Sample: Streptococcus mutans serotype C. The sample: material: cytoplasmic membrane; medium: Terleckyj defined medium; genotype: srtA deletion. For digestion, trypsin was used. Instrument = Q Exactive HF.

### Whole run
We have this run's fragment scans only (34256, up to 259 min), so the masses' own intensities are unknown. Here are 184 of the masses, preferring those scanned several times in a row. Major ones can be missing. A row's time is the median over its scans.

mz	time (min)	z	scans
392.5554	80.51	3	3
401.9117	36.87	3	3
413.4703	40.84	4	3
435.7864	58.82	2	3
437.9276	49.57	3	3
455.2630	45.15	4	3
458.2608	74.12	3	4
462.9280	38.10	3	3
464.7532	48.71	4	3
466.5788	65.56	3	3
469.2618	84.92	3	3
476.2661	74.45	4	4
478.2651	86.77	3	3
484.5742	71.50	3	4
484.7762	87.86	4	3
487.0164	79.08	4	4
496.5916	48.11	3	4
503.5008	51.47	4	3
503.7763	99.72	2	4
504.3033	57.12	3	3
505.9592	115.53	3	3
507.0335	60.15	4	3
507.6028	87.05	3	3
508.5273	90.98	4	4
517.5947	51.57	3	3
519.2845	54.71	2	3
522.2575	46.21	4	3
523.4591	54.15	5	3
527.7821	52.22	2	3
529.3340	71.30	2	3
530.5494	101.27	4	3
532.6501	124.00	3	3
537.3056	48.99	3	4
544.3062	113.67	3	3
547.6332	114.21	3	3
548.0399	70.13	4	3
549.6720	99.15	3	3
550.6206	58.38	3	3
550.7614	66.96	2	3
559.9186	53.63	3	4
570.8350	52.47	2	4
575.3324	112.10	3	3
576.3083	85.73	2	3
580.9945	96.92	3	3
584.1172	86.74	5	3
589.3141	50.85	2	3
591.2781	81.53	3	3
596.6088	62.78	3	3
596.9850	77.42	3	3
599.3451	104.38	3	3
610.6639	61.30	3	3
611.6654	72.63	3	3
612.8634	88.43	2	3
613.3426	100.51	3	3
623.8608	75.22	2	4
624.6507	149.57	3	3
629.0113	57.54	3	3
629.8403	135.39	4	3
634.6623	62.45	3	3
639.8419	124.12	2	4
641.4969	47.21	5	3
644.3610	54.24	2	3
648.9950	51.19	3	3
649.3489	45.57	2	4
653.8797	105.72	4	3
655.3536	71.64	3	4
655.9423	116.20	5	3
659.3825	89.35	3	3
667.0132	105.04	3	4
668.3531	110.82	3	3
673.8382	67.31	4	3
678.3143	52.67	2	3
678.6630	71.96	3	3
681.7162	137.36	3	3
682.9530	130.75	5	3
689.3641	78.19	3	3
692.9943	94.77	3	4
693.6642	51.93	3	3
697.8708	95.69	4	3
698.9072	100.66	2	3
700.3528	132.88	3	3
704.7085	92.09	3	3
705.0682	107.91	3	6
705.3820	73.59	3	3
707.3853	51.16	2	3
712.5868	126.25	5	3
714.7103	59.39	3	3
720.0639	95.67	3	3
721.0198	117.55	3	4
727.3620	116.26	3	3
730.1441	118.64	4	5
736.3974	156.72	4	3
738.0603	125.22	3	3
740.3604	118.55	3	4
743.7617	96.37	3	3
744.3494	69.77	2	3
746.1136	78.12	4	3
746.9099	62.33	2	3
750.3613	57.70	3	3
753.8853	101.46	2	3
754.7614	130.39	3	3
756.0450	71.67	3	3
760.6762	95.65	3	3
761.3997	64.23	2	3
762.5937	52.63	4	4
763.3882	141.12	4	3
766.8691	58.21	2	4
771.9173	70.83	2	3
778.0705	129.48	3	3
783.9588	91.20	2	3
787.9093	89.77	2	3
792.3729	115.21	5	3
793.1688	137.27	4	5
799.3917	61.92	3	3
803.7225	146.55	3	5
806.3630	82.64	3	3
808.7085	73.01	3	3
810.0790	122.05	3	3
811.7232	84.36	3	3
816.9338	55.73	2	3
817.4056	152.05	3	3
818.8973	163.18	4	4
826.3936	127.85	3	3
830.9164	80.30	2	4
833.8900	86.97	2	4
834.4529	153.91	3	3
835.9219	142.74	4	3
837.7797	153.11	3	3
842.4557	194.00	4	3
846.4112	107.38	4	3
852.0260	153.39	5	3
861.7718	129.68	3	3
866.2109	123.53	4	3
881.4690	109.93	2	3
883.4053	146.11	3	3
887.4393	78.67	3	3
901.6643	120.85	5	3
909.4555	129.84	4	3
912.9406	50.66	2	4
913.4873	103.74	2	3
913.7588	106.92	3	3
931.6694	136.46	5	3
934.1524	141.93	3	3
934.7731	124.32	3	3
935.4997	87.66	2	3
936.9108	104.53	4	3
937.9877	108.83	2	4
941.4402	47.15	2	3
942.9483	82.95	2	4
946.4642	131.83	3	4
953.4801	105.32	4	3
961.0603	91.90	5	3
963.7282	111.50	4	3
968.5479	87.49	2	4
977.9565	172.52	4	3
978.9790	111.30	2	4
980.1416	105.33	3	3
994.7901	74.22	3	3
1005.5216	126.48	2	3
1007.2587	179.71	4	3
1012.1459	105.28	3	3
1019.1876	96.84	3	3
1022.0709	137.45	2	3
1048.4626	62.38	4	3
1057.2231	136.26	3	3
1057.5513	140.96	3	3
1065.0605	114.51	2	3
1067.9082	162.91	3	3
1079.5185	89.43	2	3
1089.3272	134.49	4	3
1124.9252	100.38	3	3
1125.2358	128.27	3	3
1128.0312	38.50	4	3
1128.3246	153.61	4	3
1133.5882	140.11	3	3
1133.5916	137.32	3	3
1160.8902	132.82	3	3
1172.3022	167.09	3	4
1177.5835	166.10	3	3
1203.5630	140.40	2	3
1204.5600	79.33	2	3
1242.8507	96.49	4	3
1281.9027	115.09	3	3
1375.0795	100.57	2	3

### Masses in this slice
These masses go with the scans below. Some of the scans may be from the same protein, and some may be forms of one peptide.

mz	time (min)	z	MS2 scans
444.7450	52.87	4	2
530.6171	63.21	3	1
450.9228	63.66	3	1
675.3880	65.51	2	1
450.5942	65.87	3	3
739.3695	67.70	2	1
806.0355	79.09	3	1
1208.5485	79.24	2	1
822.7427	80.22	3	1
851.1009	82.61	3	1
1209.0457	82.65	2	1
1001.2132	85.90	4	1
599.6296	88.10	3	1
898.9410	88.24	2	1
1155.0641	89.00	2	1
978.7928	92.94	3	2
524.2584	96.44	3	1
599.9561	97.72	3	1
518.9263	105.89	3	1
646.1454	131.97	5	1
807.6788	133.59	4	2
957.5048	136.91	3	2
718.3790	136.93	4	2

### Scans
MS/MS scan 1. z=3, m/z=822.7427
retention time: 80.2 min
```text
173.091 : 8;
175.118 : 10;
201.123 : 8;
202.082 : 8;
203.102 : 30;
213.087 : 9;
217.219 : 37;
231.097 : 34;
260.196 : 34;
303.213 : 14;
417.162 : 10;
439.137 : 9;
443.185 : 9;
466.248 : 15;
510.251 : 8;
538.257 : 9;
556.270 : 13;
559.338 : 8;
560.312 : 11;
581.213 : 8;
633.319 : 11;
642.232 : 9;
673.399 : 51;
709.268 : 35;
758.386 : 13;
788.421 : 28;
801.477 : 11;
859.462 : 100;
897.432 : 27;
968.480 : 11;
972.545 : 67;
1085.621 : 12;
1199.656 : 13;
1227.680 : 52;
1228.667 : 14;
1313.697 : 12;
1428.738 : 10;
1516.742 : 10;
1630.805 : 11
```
Leading candidate: ATNSSLVYDSN[Deamidated]NNLIADLGAEKR
P(correct): 0.60
Lower-ranked matches: ATNSSLVYDSNN[Deamidated]NLIADLGAEKR, probability 0.30; ATNSSLVYDSNNN[Deamidated]LIADLGAEKR, probability 0.05
Positional isomers that this scan does not fully resolve.
From: Penicillin-binding protein PBP1A (pbp1a, A0AAX1K0V0)
Annotation under the best match:
173.09	b2
175.12	y1
201.12	int SL
202.08	int NS
303.21	y2
443.19	b5-H2O
556.27	b6-H2O
560.31	y5
673.40	y6
758.39	y14(2+)
788.42	y7
859.46	y8
897.43	y16(2+)
972.55	y9
1085.62	y10
1199.66	y11
1313.70	y12
1428.74	y13
1630.81	y15

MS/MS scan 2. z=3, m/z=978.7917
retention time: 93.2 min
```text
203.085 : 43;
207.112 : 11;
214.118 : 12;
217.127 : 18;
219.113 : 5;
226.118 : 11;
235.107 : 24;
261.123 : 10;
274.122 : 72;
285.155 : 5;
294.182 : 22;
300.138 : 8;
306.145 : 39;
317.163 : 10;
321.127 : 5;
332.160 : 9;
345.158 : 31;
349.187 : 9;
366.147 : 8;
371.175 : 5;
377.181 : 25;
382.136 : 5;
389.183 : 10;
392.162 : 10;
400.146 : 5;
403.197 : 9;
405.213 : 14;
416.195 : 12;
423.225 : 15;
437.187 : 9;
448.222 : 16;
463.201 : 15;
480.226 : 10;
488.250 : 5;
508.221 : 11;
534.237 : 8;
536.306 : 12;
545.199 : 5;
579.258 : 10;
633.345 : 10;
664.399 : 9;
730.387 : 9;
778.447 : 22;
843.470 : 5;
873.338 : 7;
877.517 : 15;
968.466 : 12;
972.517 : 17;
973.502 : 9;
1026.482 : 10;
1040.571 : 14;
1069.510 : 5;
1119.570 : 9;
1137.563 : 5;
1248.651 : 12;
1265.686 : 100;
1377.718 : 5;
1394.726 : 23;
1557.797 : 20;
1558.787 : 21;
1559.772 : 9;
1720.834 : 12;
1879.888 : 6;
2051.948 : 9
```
Leading candidate: MAAAYAAFSN[Deamidated]GGTYYEPQYVNKIEFK
P(correct): 0.95
Lower-ranked matches: n/a
From: Penicillin-binding protein PBP1A (pbp1a, A0AAX1K0V0)
Annotation:
203.09	b2
207.11	int AY-CO
214.12	int VN
219.11	int AF
226.12	int PQ
235.11	int AY
274.12	b3
294.18	y2
306.15	int AAY
317.16	a4
345.16	b4
377.18	int YVN
389.18	int PQY
405.21	y3-H2O
423.23	y3
480.23	a5
488.25	int PQYV
508.22	b5
536.31	y4
579.26	b6
633.35	y10(2+)
664.40	y5
730.39	int PQYVNK
778.45	y6
877.52	y7
968.47	y16(2+)
1040.57	y8
1069.51	y18(2+)
1248.65	y10-NH3
1265.69	y10
1377.72	y11-NH3
1394.73	y11
1557.80	y12
1558.79	y12 isotope
1720.83	y13

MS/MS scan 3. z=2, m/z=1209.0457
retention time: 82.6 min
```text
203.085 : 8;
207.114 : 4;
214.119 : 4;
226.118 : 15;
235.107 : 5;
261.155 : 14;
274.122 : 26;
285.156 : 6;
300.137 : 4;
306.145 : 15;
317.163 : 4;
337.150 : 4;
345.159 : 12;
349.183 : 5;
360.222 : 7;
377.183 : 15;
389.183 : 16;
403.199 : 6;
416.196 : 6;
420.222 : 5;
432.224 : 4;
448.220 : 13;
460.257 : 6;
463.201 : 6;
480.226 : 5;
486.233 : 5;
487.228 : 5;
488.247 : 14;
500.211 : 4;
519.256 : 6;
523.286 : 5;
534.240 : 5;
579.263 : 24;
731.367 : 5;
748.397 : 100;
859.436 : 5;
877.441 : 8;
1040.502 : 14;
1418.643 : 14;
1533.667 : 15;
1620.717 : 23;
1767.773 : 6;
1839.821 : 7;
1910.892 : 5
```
Relative to scan 2, this peptide measures about 517.28 Da lighter. Shared peaks include scan 2's b2, b3, b4 and b6. Moved by the same mass: that scan's y8 to 523.29 (y4 here), y10 to 748.40 (y6 here), y11 to 877.44 (y7 here), y12 to 1040.50 (y8 here).
Leading candidate: MAAAYAAFSN[Deamidated]GGTYYEPQYVNK
P(correct): 0.98
Lower-ranked matches: n/a
From: Penicillin-binding protein PBP1A (pbp1a, A0AAX1K0V0)
Annotation:
203.09	b2
207.11	int AY-CO
214.12	int VN
226.12	int PQ
235.11	int AY
261.16	y2
274.12	b3
306.15	int AAY
317.16	a4
345.16	b4
360.22	y3
377.18	int YVN
389.18	int PQY
488.25	int PQYV
523.29	y4
579.26	b6
731.37	y6-NH3
748.40	y6
859.44	y7-H2O
877.44	y7
1040.50	y8
1418.64	y12
1620.72	y14
1767.77	y15

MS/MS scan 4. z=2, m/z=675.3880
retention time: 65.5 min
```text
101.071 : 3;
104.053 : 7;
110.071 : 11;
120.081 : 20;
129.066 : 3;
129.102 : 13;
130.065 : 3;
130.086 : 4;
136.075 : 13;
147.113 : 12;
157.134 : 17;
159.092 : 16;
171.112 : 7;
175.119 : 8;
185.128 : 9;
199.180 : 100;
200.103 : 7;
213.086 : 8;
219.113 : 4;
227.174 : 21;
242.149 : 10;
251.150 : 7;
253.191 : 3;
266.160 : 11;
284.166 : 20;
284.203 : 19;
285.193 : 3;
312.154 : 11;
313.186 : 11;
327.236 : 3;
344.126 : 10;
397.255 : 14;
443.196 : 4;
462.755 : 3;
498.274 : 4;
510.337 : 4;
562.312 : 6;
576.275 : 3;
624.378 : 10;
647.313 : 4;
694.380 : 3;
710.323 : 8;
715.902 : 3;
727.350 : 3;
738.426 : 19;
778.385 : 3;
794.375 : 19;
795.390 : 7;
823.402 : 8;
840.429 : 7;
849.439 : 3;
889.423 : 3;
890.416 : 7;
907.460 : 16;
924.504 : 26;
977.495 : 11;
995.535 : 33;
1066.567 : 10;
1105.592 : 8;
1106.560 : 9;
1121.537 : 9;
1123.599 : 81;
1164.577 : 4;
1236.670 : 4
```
Leading candidate: IIGAAWNNLLHK
P(correct): 0.99
Lower-ranked matches: n/a
From: Penicillin-binding protein PBP1A (pbp1a, A0AAX1K0V0)
Annotation:
101.07	int GA-CO
110.07	immonium H
129.07	int GA
129.10	y1-H2O
130.09	y1-NH3
147.11	y1
159.09	immonium W
171.11	int IG
199.18	a2
200.10	int GAA
227.17	b2
242.15	int IGA
251.15	int LH
266.16	y2-H2O
313.19	int IGAA
397.26	y3
462.76	y7(2+)
498.27	y8(2+)
510.34	y4
562.31	y10(2+)
624.38	y5
738.43	y6
823.40	b8-NH3
840.43	b8
924.50	y7
995.54	y8
1066.57	y9
1106.56	y10-NH3
1123.60	y10
1236.67	y11

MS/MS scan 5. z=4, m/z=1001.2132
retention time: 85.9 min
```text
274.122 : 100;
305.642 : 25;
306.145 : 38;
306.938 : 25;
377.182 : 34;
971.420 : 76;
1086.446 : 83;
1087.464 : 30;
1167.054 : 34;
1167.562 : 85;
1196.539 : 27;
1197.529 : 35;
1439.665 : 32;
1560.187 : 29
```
Leading candidate: MAAAYAAFSNGGTYYEPQYVNKIEFKDGTSETYDAK at M+1
P(correct): 0.35
Lower-ranked matches: MAAAYAAFSNGGTYYEPQYVN[Deamidated]KIEFKDGTSETYDAK, probability 0.10; MAAAYAAFSN[Deamidated]GGTYYEPQYVNKIEFKDGTSETYDAK, probability 0.10; something unlisted, probability 0.45
The 1 Da shift has two readings: isotope or deamidation.
From: Penicillin-binding protein PBP1A (pbp1a, A0AAX1K0V0), if the peptide is right
Annotation under the best match:
274.12	b3
306.15	int AAY
377.18	int YVN
971.42	y9
1086.45	y10
1167.05	y20(2+)
1167.56	y20(2+) isotope
1196.54	y11-H2O
1197.53	y11-NH3

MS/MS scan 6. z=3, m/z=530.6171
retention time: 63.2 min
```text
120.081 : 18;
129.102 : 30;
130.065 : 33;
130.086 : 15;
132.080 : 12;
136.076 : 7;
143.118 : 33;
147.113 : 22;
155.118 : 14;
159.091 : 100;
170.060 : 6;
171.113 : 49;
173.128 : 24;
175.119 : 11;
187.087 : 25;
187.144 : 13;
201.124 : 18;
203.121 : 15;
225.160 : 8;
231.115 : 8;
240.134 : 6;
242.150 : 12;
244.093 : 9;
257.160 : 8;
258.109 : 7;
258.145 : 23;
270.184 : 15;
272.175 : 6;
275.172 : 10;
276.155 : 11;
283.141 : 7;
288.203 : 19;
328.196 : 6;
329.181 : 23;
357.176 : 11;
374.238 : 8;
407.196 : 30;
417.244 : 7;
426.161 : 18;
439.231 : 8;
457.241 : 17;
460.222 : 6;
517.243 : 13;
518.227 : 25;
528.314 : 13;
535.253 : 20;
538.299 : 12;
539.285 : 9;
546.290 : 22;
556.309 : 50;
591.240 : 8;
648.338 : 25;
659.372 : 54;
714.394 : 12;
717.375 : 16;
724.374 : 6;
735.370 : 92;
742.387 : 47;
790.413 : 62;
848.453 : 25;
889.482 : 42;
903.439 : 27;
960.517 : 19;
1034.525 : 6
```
Leading candidate: KAQEVWLSLQMEK
P(correct): 0.95
Lower-ranked matches: n/a
From: Penicillin-binding protein PBP1A (pbp1a, A0AAX1K0V0)
Annotation:
129.10	y1-H2O
130.09	y1-NH3
147.11	y1
159.09	immonium W
173.13	int LS-CO
201.12	int LS
242.15	int LQ
258.15	y2-H2O
276.16	y2
328.20	b3
329.18	int SLQ
357.18	int QEV
407.20	y3
439.23	b4-H2O
457.24	b4
460.22	int SLQM
517.24	y4-H2O
518.23	y4-NH3
528.31	a5
535.25	y4
538.30	b5-H2O
539.29	b5-NH3
556.31	b5
648.34	y5
714.39	a6
724.37	b6-H2O
735.37	y6
742.39	b6
848.45	y7
1034.53	y8
Probable second peptide in the scan: EAGADFVGEDDLVQK/3 at m/z 531.59, with b3 258.11, y2 275.17, y3 374.24, b6 591.24, y6 717.38, y8 903.44

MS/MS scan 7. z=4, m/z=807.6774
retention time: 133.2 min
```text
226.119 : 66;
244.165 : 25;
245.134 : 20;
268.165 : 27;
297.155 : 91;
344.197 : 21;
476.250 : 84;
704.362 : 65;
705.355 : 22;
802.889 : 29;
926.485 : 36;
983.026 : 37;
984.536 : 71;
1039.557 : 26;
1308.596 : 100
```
Leading candidate: DLKDLSIAQLATLAGIPQAPTQYDPYAQ[Deamidated]PK
P(correct): 0.55
Lower-ranked matches: something unlisted, probability 0.45
From: Penicillin-binding protein PBP1A (pbp1a, A0AAX1K0V0), if the peptide is right
Annotation:
226.12	int PQ
244.17	y2
268.17	int GIP
297.16	int PQA
704.36	y6
802.89	y14(2+)
984.54	b9
1308.60	y11

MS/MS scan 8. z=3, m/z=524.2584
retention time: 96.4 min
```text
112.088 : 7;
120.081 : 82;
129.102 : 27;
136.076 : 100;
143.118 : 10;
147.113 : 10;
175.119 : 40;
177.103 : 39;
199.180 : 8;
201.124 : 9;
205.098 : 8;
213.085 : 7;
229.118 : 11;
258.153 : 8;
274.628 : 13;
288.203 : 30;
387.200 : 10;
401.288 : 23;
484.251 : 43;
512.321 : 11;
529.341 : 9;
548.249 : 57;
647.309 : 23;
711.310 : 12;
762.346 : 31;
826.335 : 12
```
Leading candidate: GFLSGLGIDYPEM[Oxidation]R
P(correct): 0.90
Lower-ranked matches: n/a
From: a variant or close relative of Penicillin-binding protein PBP1A (pbp1a, A0AAX1K0V0)
Annotation:
112.09	immonium R-NH3
120.08	immonium F
136.08	immonium Y
175.12	y1
177.10	a2
201.12	int LS
205.10	b2
229.12	int ID
274.63	y4(2+)
387.20	b4-H2O
484.25	y4-CH4SO
548.25	y4
647.31	y5-CH4SO
711.31	y5
826.34	y6

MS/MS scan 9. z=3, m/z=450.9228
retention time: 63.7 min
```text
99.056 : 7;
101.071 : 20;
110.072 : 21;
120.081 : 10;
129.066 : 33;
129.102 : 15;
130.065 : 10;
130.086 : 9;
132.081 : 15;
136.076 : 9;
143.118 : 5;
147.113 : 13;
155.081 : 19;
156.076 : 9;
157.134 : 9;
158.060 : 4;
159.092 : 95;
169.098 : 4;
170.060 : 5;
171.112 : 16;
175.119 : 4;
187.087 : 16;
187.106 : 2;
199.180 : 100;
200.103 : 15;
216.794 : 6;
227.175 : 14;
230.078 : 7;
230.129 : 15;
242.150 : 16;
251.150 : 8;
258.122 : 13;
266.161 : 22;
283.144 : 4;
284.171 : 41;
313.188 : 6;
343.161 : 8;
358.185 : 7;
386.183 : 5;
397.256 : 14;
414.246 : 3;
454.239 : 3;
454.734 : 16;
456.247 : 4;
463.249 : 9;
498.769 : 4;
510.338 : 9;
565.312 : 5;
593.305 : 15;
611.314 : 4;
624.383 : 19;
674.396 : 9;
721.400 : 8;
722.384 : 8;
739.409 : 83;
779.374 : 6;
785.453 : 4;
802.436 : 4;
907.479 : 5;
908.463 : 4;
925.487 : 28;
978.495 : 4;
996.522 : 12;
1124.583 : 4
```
Relative to scan 4, this peptide measures about 0.99 Da heavier. Shared peaks include that scan's b2, y1, y3, y4 and y5. Shifted by that mass, divided by the ion's charge: scan 4's y6 to 739.41, y7 to 925.49, y7(2+) to 463.25, y8 to 996.52, y8(2+) to 498.77.
Leading candidate: IIGAAWN[Deamidated]NLLHK
P(correct): 0.90
Lower-ranked matches: IIGAAWNN[Deamidated]LLHK, probability 0.10
Positional isomers that this scan does not fully resolve.
From: Penicillin-binding protein PBP1A (pbp1a, A0AAX1K0V0)
Annotation under the best match:
101.07	int GA-CO
110.07	immonium H
129.07	int GA
129.10	y1-H2O
130.09	y1-NH3
143.12	int IG-CO
147.11	y1
159.09	immonium W
171.11	int IG
199.18	a2
200.10	int GAA
227.18	b2
230.08	int N[Deamidated]N
230.13	int AW-CO
242.15	int IGA
251.15	int LH
258.12	int AW
266.16	y2-H2O
284.17	y2
313.19	int IGAA
343.16	int N[Deamidated]NL
386.18	int GAAW
397.26	y3
454.73	y7-NH3(2+)
456.25	int N[Deamidated]NLL
463.25	y7(2+)
498.77	y8(2+)
510.34	y4
624.38	y5
722.38	y6-NH3
739.41	y6
908.46	y7-NH3
925.49	y7
996.52	y8
1124.58	y10

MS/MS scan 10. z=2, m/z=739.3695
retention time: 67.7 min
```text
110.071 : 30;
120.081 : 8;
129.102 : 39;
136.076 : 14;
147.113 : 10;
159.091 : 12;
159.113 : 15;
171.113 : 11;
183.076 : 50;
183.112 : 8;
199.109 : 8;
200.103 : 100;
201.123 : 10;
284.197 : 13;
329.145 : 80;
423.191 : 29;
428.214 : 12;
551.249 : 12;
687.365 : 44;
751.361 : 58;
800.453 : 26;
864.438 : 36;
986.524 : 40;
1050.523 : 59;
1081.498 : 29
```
Leading candidate: AQEVWLSLQM[Oxidation]EK
P(correct): 0.99
Lower-ranked matches: n/a
From: Penicillin-binding protein PBP1A (pbp1a, A0AAX1K0V0)
Annotation:
129.10	y1-H2O
147.11	y1
159.09	immonium W
183.08	b2-NH3
183.11	int LS-H2O
200.10	b2
201.12	int LS
329.15	b3
423.19	y3
428.21	b4
551.25	y4
687.37	y6-CH4SO
751.36	y6
800.45	y7-CH4SO
864.44	y7
986.52	y8-CH4SO
1050.52	y8

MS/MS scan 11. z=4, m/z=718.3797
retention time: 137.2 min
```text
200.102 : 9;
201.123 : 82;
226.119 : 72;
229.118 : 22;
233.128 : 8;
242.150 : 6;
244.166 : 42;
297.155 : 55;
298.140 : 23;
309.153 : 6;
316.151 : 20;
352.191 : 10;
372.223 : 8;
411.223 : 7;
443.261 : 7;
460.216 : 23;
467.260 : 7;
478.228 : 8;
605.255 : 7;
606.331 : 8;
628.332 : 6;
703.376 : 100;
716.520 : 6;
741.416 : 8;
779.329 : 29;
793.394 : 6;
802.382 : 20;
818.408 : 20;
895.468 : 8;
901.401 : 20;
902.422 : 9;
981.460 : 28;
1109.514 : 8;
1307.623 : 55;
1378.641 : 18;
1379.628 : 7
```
Leading candidate: DLSIAQLATLAGIPQAPTQYDPYAQPK
P(correct): 0.99
Lower-ranked matches: n/a
From: Penicillin-binding protein PBP1A (pbp1a, A0AAX1K0V0)
Annotation:
200.10	int AQ
201.12	a2
226.12	int PQ
229.12	b2
242.15	int QL
244.17	y2
297.16	int PQA
298.14	b3-H2O
316.15	b3
352.19	y6(2+)
372.22	y3
411.22	b4-H2O
443.26	y4
460.22	int PYAQ
605.26	int PTQYD
606.33	y5
628.33	b6
703.38	y6
741.42	b7
793.39	y14-H2O(2+)
802.38	y14(2+)
818.41	y7
981.46	y8
1109.51	y9
1307.62	y11
1378.64	y12

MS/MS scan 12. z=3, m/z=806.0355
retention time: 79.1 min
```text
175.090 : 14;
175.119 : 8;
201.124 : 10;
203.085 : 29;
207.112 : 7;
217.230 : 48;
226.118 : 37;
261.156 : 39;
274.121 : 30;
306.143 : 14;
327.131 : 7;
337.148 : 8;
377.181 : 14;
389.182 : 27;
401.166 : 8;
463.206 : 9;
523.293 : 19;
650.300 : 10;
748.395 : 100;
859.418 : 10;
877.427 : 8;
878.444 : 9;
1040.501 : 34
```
Against scan 3, the neutral mass is about 0.99 Da lighter. Shared peaks include that scan's b2, b3, y2, y4, y6, y7 and y8.
Leading candidate: MAAAYAAFSNGGTYYEPQYVNK
P(correct): 0.90
Lower-ranked matches: n/a
From: Penicillin-binding protein PBP1A (pbp1a, A0AAX1K0V0)
Annotation:
175.09	a2
203.09	b2
226.12	int PQ
261.16	y2
274.12	b3
306.14	int AAY
377.18	int YVN
389.18	int PQY
523.29	y4
650.30	b7
748.40	y6
859.42	y7-H2O
877.43	y7
1040.50	y8

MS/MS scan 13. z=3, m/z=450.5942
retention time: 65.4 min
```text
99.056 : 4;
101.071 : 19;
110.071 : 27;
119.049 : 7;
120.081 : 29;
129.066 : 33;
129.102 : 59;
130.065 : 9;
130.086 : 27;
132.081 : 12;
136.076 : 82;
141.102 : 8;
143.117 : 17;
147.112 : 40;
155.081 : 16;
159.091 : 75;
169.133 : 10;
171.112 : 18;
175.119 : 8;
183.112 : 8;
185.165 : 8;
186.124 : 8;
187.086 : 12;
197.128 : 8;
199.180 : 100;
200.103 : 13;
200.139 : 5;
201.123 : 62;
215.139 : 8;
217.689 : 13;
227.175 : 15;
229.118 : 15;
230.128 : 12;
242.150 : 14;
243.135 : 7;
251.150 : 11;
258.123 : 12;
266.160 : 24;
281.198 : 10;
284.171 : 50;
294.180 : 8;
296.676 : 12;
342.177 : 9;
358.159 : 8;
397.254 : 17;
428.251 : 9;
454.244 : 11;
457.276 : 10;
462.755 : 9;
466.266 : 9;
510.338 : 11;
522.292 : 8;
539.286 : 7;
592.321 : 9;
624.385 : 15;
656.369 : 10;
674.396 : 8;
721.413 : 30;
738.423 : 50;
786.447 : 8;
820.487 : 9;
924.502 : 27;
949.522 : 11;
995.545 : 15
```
The same neutral mass as scan 4, in a different charge state and at about the same time. Recurring here: that scan's y1, y3, y4, y5, y6, y7, y7(2+) and y8.
Leading candidate: IIGAAWNNLLHK
P(correct): 0.99
Lower-ranked matches: n/a
From: Penicillin-binding protein PBP1A (pbp1a, A0AAX1K0V0)
Annotation:
101.07	int GA-CO
110.07	immonium H
129.07	int GA
129.10	y1-H2O
130.09	y1-NH3
143.12	int IG-CO
147.11	y1
159.09	immonium W
171.11	int IG
199.18	a2
200.10	int GAA
227.18	b2
230.13	int AW-CO
242.15	int IGA
251.15	int LH
258.12	int AW
266.16	y2-H2O
284.17	y2
342.18	int NNL
397.25	y3
454.24	y7-NH3(2+)
462.76	y7(2+)
510.34	y4
624.39	y5
738.42	y6
924.50	y7
995.55	y8

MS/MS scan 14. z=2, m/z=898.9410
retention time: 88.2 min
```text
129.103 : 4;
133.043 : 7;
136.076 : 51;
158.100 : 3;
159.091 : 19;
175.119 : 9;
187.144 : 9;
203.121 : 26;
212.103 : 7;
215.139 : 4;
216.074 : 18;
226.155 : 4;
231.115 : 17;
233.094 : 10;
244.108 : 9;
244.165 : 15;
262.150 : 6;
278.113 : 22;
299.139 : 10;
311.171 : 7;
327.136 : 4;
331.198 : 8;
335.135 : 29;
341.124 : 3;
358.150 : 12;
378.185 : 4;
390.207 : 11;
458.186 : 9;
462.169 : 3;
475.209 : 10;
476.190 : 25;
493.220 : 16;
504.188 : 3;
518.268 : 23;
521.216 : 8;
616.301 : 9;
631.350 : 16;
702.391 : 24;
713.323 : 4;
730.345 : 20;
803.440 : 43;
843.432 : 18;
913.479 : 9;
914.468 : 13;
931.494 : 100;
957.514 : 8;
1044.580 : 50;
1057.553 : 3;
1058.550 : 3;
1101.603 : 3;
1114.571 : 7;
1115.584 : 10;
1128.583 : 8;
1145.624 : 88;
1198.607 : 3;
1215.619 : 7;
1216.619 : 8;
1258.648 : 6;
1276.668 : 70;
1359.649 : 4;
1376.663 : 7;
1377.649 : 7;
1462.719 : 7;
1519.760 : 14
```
Leading candidate: YNGWMTIQTAIQQSR
P(correct): 0.99
Lower-ranked matches: n/a
From: Penicillin-binding protein PBP1A (pbp1a, A0AAX1K0V0)
Annotation:
136.08	immonium Y
159.09	immonium W
175.12	y1
187.14	int TI-CO
215.14	int TI
233.09	int MT
244.11	int GW
262.15	y2
278.11	b2
335.14	b3
358.15	int NGW
390.21	y3
493.22	a4
504.19	b4-NH3
518.27	y4
521.22	b4
631.35	y5
702.39	y6
803.44	y7
913.48	y8-H2O
914.47	y8-NH3
931.49	y8
1044.58	y9
1128.58	y10-NH3
1145.62	y10
1258.65	y11-H2O
1276.67	y11
1462.72	y12
1519.76	y13

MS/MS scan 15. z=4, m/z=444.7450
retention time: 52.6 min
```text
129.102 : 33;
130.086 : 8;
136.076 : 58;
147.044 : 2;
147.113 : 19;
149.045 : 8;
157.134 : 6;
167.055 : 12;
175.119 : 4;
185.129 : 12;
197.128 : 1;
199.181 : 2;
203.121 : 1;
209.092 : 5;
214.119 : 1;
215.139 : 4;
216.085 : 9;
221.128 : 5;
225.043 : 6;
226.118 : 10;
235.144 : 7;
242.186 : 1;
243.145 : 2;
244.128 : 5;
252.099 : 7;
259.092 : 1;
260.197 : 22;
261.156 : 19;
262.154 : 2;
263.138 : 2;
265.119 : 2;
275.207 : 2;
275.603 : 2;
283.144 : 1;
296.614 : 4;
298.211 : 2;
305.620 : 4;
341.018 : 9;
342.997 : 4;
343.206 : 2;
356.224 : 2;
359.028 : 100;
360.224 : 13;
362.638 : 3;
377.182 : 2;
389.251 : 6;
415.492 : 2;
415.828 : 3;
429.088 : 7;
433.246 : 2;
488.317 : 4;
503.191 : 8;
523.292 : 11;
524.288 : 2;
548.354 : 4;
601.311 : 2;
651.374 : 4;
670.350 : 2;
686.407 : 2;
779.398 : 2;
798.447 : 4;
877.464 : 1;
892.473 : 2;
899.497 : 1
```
Leading candidate: KYTKEEILTFYVNK
P(correct): 0.99
Lower-ranked matches: n/a
From: Penicillin-binding protein PBP1A (pbp1a, A0AAX1K0V0)
Annotation:
129.10	y1-H2O
130.09	y1-NH3
136.08	immonium Y
147.11	y1
243.15	y2-H2O
244.13	y2-NH3
261.16	y2
360.22	y3
377.18	int YVN
523.29	y4
670.35	y5
779.40	b6
892.47	b7

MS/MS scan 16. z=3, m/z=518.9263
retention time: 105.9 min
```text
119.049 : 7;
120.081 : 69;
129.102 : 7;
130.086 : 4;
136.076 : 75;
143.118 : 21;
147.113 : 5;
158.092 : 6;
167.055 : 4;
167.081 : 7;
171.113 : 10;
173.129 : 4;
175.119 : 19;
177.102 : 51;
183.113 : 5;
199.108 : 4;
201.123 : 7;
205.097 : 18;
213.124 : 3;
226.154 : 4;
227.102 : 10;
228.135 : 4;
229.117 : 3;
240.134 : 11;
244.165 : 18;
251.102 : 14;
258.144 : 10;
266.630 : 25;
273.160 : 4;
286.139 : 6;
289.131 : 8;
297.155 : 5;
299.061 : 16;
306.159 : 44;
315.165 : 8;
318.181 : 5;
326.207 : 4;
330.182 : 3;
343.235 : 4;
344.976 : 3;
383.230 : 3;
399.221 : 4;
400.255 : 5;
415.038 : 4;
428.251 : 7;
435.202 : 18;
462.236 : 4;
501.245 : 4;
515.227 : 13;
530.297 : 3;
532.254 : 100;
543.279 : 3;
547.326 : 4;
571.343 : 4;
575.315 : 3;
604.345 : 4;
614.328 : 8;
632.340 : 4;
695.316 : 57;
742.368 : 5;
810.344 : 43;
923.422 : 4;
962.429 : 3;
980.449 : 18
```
Compared with scan 8, the neutral mass is about 16.00 Da lighter. The peaks in common include that scan's b2 and y1. Shifted by that mass, divided by the ion's charge: scan 8's y4 to 532.25, y4(2+) to 266.63, y5 to 695.32, y6 to 810.34.
Leading candidate: GFLSGLGIDYPEMR
P(correct): 0.99
Lower-ranked matches: n/a
From: a variant or close relative of Penicillin-binding protein PBP1A (pbp1a, A0AAX1K0V0)
Annotation:
120.08	immonium F
136.08	immonium Y
143.12	int GL-CO
158.09	y1-NH3
171.11	int GL
173.13	int LS-CO
175.12	y1
177.10	a2
183.11	int LS-H2O
199.11	int PE-CO
201.12	int LS
205.10	b2
227.10	int PE
228.14	int GLG
229.12	int ID
240.13	int LSG-H2O
258.14	int LSG
266.63	y4(2+)
286.14	int GID
289.13	y2-NH3
306.16	y2
315.17	int SGLG
318.18	b3
399.22	int LGID
435.20	y3
462.24	b5
515.23	y4-NH3
532.25	y4
547.33	a6
575.32	b6
604.35	a7
614.33	b7-H2O
632.34	b7
695.32	y5
810.34	y6
923.42	y7
980.45	y8

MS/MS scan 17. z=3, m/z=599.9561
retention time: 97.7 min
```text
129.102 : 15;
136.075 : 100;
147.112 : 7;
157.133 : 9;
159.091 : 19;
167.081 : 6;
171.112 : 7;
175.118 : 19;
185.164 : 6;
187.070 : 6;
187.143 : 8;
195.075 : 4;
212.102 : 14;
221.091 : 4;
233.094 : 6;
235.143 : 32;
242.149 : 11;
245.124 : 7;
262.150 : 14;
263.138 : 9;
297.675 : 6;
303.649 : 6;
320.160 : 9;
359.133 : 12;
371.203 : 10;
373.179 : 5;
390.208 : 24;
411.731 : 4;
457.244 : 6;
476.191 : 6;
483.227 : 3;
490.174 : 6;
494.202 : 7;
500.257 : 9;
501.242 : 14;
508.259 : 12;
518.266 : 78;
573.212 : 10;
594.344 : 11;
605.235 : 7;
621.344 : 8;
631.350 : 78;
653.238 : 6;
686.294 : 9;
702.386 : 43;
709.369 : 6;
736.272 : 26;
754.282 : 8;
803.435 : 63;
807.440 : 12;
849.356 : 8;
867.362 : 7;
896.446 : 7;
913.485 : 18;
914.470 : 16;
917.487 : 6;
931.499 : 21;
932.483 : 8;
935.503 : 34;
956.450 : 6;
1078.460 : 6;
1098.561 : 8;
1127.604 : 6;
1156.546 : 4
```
Compared with scan 14, the neutral mass is about 0.98 Da heavier. Recurring here: that scan's y1, y2, y3, y4, y5, y6, y7 and y8.
Leading candidate: YN[Deamidated]GWMTIQTAIQQSR
P(correct): 0.95
Lower-ranked matches: n/a
From: Penicillin-binding protein PBP1A (pbp1a, A0AAX1K0V0)
Annotation:
136.08	immonium Y
159.09	immonium W
175.12	y1
233.09	int MT
242.15	int IQ
245.12	y2-NH3
262.15	y2
359.13	int N[Deamidated]GW
373.18	y3-NH3
390.21	y3
457.24	y8-H2O(2+)
476.19	int GWMT
490.17	int N[Deamidated]GWM
500.26	y4-H2O
501.24	y4-NH3
518.27	y4
631.35	y5
653.24	b5
702.39	y6
736.27	b6-H2O
754.28	b6
803.44	y7
849.36	b7-H2O
867.36	b7
913.49	y8-H2O
914.47	y8-NH3
931.50	y8
1078.46	b9-H2O
1127.60	y10-H2O

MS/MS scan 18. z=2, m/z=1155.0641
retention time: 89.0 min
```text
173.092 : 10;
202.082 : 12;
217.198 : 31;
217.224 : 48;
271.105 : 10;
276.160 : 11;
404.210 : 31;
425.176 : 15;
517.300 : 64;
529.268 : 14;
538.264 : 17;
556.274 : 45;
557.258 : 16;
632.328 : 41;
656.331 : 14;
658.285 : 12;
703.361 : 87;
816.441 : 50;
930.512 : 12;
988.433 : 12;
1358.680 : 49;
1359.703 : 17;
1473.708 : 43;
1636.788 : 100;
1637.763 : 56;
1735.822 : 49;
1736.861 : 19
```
Leading candidate: ATNSSLVYDSNNNLIADLGAEK
P(correct): 0.99
Lower-ranked matches: n/a
From: Penicillin-binding protein PBP1A (pbp1a, A0AAX1K0V0)
Annotation:
173.09	b2
202.08	int NS
276.16	y2
404.21	y4
517.30	y5
556.27	b6-H2O
557.26	b6-NH3
632.33	y6
656.33	b7-NH3
703.36	y7
816.44	y8
1358.68	y13
1473.71	y14
1636.79	y15
1735.82	y16

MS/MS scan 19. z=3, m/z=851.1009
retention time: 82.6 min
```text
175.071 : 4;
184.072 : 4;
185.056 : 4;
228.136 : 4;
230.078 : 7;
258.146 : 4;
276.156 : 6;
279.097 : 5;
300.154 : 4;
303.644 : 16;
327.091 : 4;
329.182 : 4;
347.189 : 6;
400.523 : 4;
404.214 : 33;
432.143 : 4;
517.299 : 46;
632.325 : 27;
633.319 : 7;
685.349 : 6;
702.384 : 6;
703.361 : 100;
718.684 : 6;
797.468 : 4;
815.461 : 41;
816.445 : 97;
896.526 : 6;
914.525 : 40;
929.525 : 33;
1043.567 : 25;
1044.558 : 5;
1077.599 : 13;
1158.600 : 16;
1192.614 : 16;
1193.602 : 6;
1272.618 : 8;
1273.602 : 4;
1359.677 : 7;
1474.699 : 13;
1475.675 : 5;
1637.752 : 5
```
Compared with scan 18, this peptide measures about 242.17 Da heavier. The peaks in common include that scan's y2, y4, y5, y6, y7 and y8.
Leading candidate: LKATNSSLVYDSNN[Deamidated]NLIADLGAEK
P(correct): 0.65
Lower-ranked matches: LKATNSSLVYDSNNN[Deamidated]LIADLGAEK, probability 0.35
Positional isomers that this scan does not fully resolve.
From: Penicillin-binding protein PBP1A (pbp1a, A0AAX1K0V0)
Annotation under the best match:
175.07	int SS
228.14	int NL
230.08	int NN[Deamidated]
258.15	y2-H2O
276.16	y2
279.10	int YD
300.15	int IAD
329.18	y3-H2O
347.19	y3
404.21	y4
517.30	y5
632.33	y6
685.35	b7-NH3
702.38	b7
703.36	y7
815.46	b8
816.45	y8
896.53	b9-H2O
914.53	b9
929.53	y9
1043.57	y10
1077.60	b10
1158.60	y11
1192.61	b11
1272.62	y12
1359.68	y13
1474.70	y14
1637.75	y15

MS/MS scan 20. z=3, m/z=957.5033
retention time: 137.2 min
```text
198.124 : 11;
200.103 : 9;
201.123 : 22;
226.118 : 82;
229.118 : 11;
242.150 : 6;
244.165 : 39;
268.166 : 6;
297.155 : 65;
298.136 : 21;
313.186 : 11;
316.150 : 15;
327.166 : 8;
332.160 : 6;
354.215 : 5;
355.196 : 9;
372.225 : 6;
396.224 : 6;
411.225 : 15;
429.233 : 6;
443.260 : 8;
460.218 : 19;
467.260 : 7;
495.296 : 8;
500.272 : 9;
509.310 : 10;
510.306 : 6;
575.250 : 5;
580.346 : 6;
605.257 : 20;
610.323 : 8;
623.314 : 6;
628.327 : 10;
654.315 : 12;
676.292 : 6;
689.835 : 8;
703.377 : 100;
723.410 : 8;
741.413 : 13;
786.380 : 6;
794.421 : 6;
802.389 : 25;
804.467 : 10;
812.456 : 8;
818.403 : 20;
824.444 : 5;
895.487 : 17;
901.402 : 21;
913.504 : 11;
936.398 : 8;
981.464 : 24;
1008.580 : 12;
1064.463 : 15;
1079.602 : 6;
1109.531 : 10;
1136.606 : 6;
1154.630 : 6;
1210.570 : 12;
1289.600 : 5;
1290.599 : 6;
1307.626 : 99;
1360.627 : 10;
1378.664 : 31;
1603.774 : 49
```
The same neutral mass as scan 11, in a different charge state and at about the same time. Shared peaks include scan 11's y4, y6, y7, y8, y9, y11, y12 and y14(2+).
Leading candidate: DLSIAQLATLAGIPQAPTQYDPYAQPK
P(correct): 0.99
Lower-ranked matches: n/a
From: Penicillin-binding protein PBP1A (pbp1a, A0AAX1K0V0)
Annotation:
198.12	int PQ-CO
200.10	int AQ
201.12	a2
226.12	int PQ
229.12	b2
242.15	int QL
244.17	y2
268.17	int GIP
297.16	int PQA
298.14	b3-H2O
313.19	int IAQ
316.15	b3
327.17	int PTQ
332.16	int PYA
354.22	y3-H2O
355.20	y3-NH3
372.23	y3
396.22	int GIPQ
411.23	b4-H2O
429.23	b4
443.26	y4
460.22	int PYAQ
500.27	b5
605.26	int PTQYD
610.32	b6-H2O
623.31	int PQAPTQ
628.33	b6
654.32	y11(2+)
689.84	y12(2+)
703.38	y6
723.41	b7-H2O
741.41	b7
802.39	y14(2+)
812.46	b8
818.40	y7
895.49	b9-H2O
913.50	b9
981.46	y8
1008.58	b10-H2O
1079.60	b11-H2O
1109.53	y9
1154.63	b12
1210.57	y10
1289.60	y11-H2O
1290.60	y11-NH3
1307.63	y11
1378.66	y12
1603.77	y14

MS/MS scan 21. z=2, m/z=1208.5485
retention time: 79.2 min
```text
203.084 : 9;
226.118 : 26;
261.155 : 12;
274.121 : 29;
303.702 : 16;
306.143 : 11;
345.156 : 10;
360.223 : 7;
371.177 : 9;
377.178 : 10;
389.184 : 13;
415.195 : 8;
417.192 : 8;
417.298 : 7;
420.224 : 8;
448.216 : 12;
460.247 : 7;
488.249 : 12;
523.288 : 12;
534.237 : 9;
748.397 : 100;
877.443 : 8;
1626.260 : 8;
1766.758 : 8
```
The same neutral mass as scan 12, at another charge and at about the same time. The peaks in common include scan 12's b2, b3, y2, y4, y6 and y7.
Leading candidate: MAAAYAAFSNGGTYYEPQYVNK
P(correct): 0.90
Lower-ranked matches: n/a
From: Penicillin-binding protein PBP1A (pbp1a, A0AAX1K0V0)
Annotation:
203.08	b2
226.12	int PQ
261.16	y2
274.12	b3
306.14	int AAY
345.16	b4
360.22	y3
377.18	int YVN
389.18	int PQY
488.25	int PQYV
523.29	y4
748.40	y6
877.44	y7

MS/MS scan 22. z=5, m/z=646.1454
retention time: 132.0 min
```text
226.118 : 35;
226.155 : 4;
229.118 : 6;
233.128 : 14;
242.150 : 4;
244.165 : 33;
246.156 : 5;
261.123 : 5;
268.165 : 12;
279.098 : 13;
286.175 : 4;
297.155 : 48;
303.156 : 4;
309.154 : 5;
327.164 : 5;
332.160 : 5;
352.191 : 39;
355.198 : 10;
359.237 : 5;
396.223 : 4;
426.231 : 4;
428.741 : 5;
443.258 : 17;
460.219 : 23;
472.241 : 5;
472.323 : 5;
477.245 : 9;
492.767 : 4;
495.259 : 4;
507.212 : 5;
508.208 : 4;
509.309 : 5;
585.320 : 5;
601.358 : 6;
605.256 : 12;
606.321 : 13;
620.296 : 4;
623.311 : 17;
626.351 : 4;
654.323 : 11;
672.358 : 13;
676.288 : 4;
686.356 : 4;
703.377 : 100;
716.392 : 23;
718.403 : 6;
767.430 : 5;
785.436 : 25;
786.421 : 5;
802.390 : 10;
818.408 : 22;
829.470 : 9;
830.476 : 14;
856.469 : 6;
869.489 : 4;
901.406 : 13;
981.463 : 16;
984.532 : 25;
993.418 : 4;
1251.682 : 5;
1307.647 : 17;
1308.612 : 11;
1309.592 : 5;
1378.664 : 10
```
Against scan 11, this peptide measures about 356.20 Da heavier. Recurring here: scan 11's y5, y6, y6(2+), y7, y8, y11, y12 and y14(2+). Shifted by that mass: scan 11's b3 to 672.36 (b6 here), b6 to 984.53 (b9 here).
Leading candidate: DLKDLSIAQLATLAGIPQAPTQYDPYAQPK
P(correct): 0.99
Lower-ranked matches: n/a
From: Penicillin-binding protein PBP1A (pbp1a, A0AAX1K0V0)
Annotation:
226.12	int PQ
226.16	y2-H2O
229.12	b2
233.13	int PY-CO
242.15	int QL
244.17	y2
261.12	int PY
268.17	int GIP
279.10	int YD
286.18	int LAT
297.16	int PQA
309.15	int PTQ-H2O
327.16	int PTQ
332.16	int PYA
352.19	y6(2+)
355.20	y3-NH3
396.22	int GIPQ
426.23	y4-NH3
428.74	b8(2+)
443.26	y4
460.22	int PYAQ
472.24	b4
492.77	b9(2+)
495.26	int PQAPT
585.32	b5
605.26	int PTQYD
606.32	y5
623.31	int PQAPTQ
626.35	b12-H2O(2+)
654.32	y11(2+)
672.36	b6
686.36	y6-NH3
703.38	y6
718.40	b14-H2O(2+)
767.43	b7-H2O
785.44	b7
802.39	y14(2+)
818.41	y7
856.47	b8
981.46	y8
984.53	b9
1251.68	b12-H2O
1307.65	y11
1378.66	y12

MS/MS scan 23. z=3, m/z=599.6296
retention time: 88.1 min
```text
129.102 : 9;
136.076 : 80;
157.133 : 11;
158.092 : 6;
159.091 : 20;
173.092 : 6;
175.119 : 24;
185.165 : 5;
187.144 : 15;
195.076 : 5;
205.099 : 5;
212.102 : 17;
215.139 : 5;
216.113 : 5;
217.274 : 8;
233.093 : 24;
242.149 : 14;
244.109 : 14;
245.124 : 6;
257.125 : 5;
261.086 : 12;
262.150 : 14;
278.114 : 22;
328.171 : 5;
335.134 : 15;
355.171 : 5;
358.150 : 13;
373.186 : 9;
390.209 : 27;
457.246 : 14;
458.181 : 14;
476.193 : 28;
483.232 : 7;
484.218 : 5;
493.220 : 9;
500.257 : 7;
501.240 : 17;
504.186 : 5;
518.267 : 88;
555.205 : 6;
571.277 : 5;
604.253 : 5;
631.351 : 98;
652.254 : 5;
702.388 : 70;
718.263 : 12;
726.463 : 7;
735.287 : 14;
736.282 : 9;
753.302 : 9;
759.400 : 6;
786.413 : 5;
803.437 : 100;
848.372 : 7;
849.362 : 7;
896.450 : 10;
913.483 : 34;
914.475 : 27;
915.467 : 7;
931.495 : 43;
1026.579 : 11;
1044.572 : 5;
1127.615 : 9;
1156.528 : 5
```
Same neutral mass as scan 14, in a different charge state and at about the same time. The peaks in common include that scan's y2, y3, y4, y5, y6, y7, y8 and y9.
Leading candidate: YNGWMTIQTAIQQSR
P(correct): 0.99
Lower-ranked matches: n/a
From: Penicillin-binding protein PBP1A (pbp1a, A0AAX1K0V0)
Annotation:
136.08	immonium Y
158.09	y1-NH3
159.09	immonium W
173.09	int TA
175.12	y1
187.14	int TI-CO
205.10	int MT-CO
215.14	int TI
216.11	int GW-CO
233.09	int MT
242.15	int IQ
244.11	int GW
245.12	y2-NH3
257.13	int QQ
261.09	b2-NH3
262.15	y2
278.11	b2
335.13	b3
358.15	int NGW
373.19	y3-NH3
390.21	y3
457.25	y8-H2O(2+)
476.19	int GWMT
500.26	y4-H2O
501.24	y4-NH3
504.19	b4-NH3
518.27	y4
631.35	y5
652.25	b5
702.39	y6
735.29	b6-H2O
736.28	b6-NH3
753.30	b6
786.41	y7-NH3
803.44	y7
848.37	b7-H2O
849.36	b7-NH3
913.48	y8-H2O
914.48	y8-NH3
931.50	y8
1044.57	y9
1127.62	y10-H2O

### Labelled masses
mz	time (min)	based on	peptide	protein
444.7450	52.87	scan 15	KYTKEEILTFYVNK	pbp1a
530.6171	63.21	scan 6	KAQEVWLSLQMEK	pbp1a
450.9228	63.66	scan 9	IIGAAWN[Deamidated]NLLHK (site uncertain)	pbp1a
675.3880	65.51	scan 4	IIGAAWNNLLHK	pbp1a
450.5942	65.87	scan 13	IIGAAWNNLLHK	pbp1a
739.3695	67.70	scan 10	AQEVWLSLQM[Oxidation]EK	pbp1a
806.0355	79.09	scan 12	MAAAYAAFSNGGTYYEPQYVNK	pbp1a
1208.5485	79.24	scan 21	MAAAYAAFSNGGTYYEPQYVNK	pbp1a
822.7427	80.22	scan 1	ATNSSLVYDSN[Deamidated]NNLIADLGAEKR (site uncertain)	pbp1a
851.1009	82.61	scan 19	LKATNSSLVYDSNN[Deamidated]NLIADLGAEK (site uncertain)	pbp1a
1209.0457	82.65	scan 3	MAAAYAAFSN[Deamidated]GGTYYEPQYVNK	pbp1a
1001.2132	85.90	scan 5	MAAAYAAFSNGGTYYEPQYVNKIEFKDGTSETYDAK at M+1 (only a guess)	pbp1a, if the peptide is right
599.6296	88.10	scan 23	YNGWMTIQTAIQQSR	pbp1a
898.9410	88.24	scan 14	YNGWMTIQTAIQQSR	pbp1a
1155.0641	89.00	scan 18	ATNSSLVYDSNNNLIADLGAEK	pbp1a
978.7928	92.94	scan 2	MAAAYAAFSN[Deamidated]GGTYYEPQYVNKIEFK	pbp1a
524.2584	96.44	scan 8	GFLSGLGIDYPEM[Oxidation]R	a variant or close relative of pbp1a
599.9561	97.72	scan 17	YN[Deamidated]GWMTIQTAIQQSR	pbp1a
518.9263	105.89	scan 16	GFLSGLGIDYPEMR	a variant or close relative of pbp1a
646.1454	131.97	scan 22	DLKDLSIAQLATLAGIPQAPTQYDPYAQPK	pbp1a
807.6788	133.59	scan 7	DLKDLSIAQLATLAGIPQAPTQYDPYAQ[Deamidated]PK (uncertain)	pbp1a, if the peptide is right
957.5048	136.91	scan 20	DLSIAQLATLAGIPQAPTQYDPYAQPK	pbp1a
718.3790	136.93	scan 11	DLSIAQLATLAGIPQAPTQYDPYAQPK	pbp1a

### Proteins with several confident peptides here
- Scans 1, 2, 3, 4, 6, 8, 9, 10, 11, 12, 13, 14, 15, 16, 17, 18, 19, 20, 21, 22 and 23: 13 peptides of Penicillin-binding protein PBP1A (pbp1a, A0AAX1K0V0) or of its close relatives. Scans 5 and 7 may belong here too.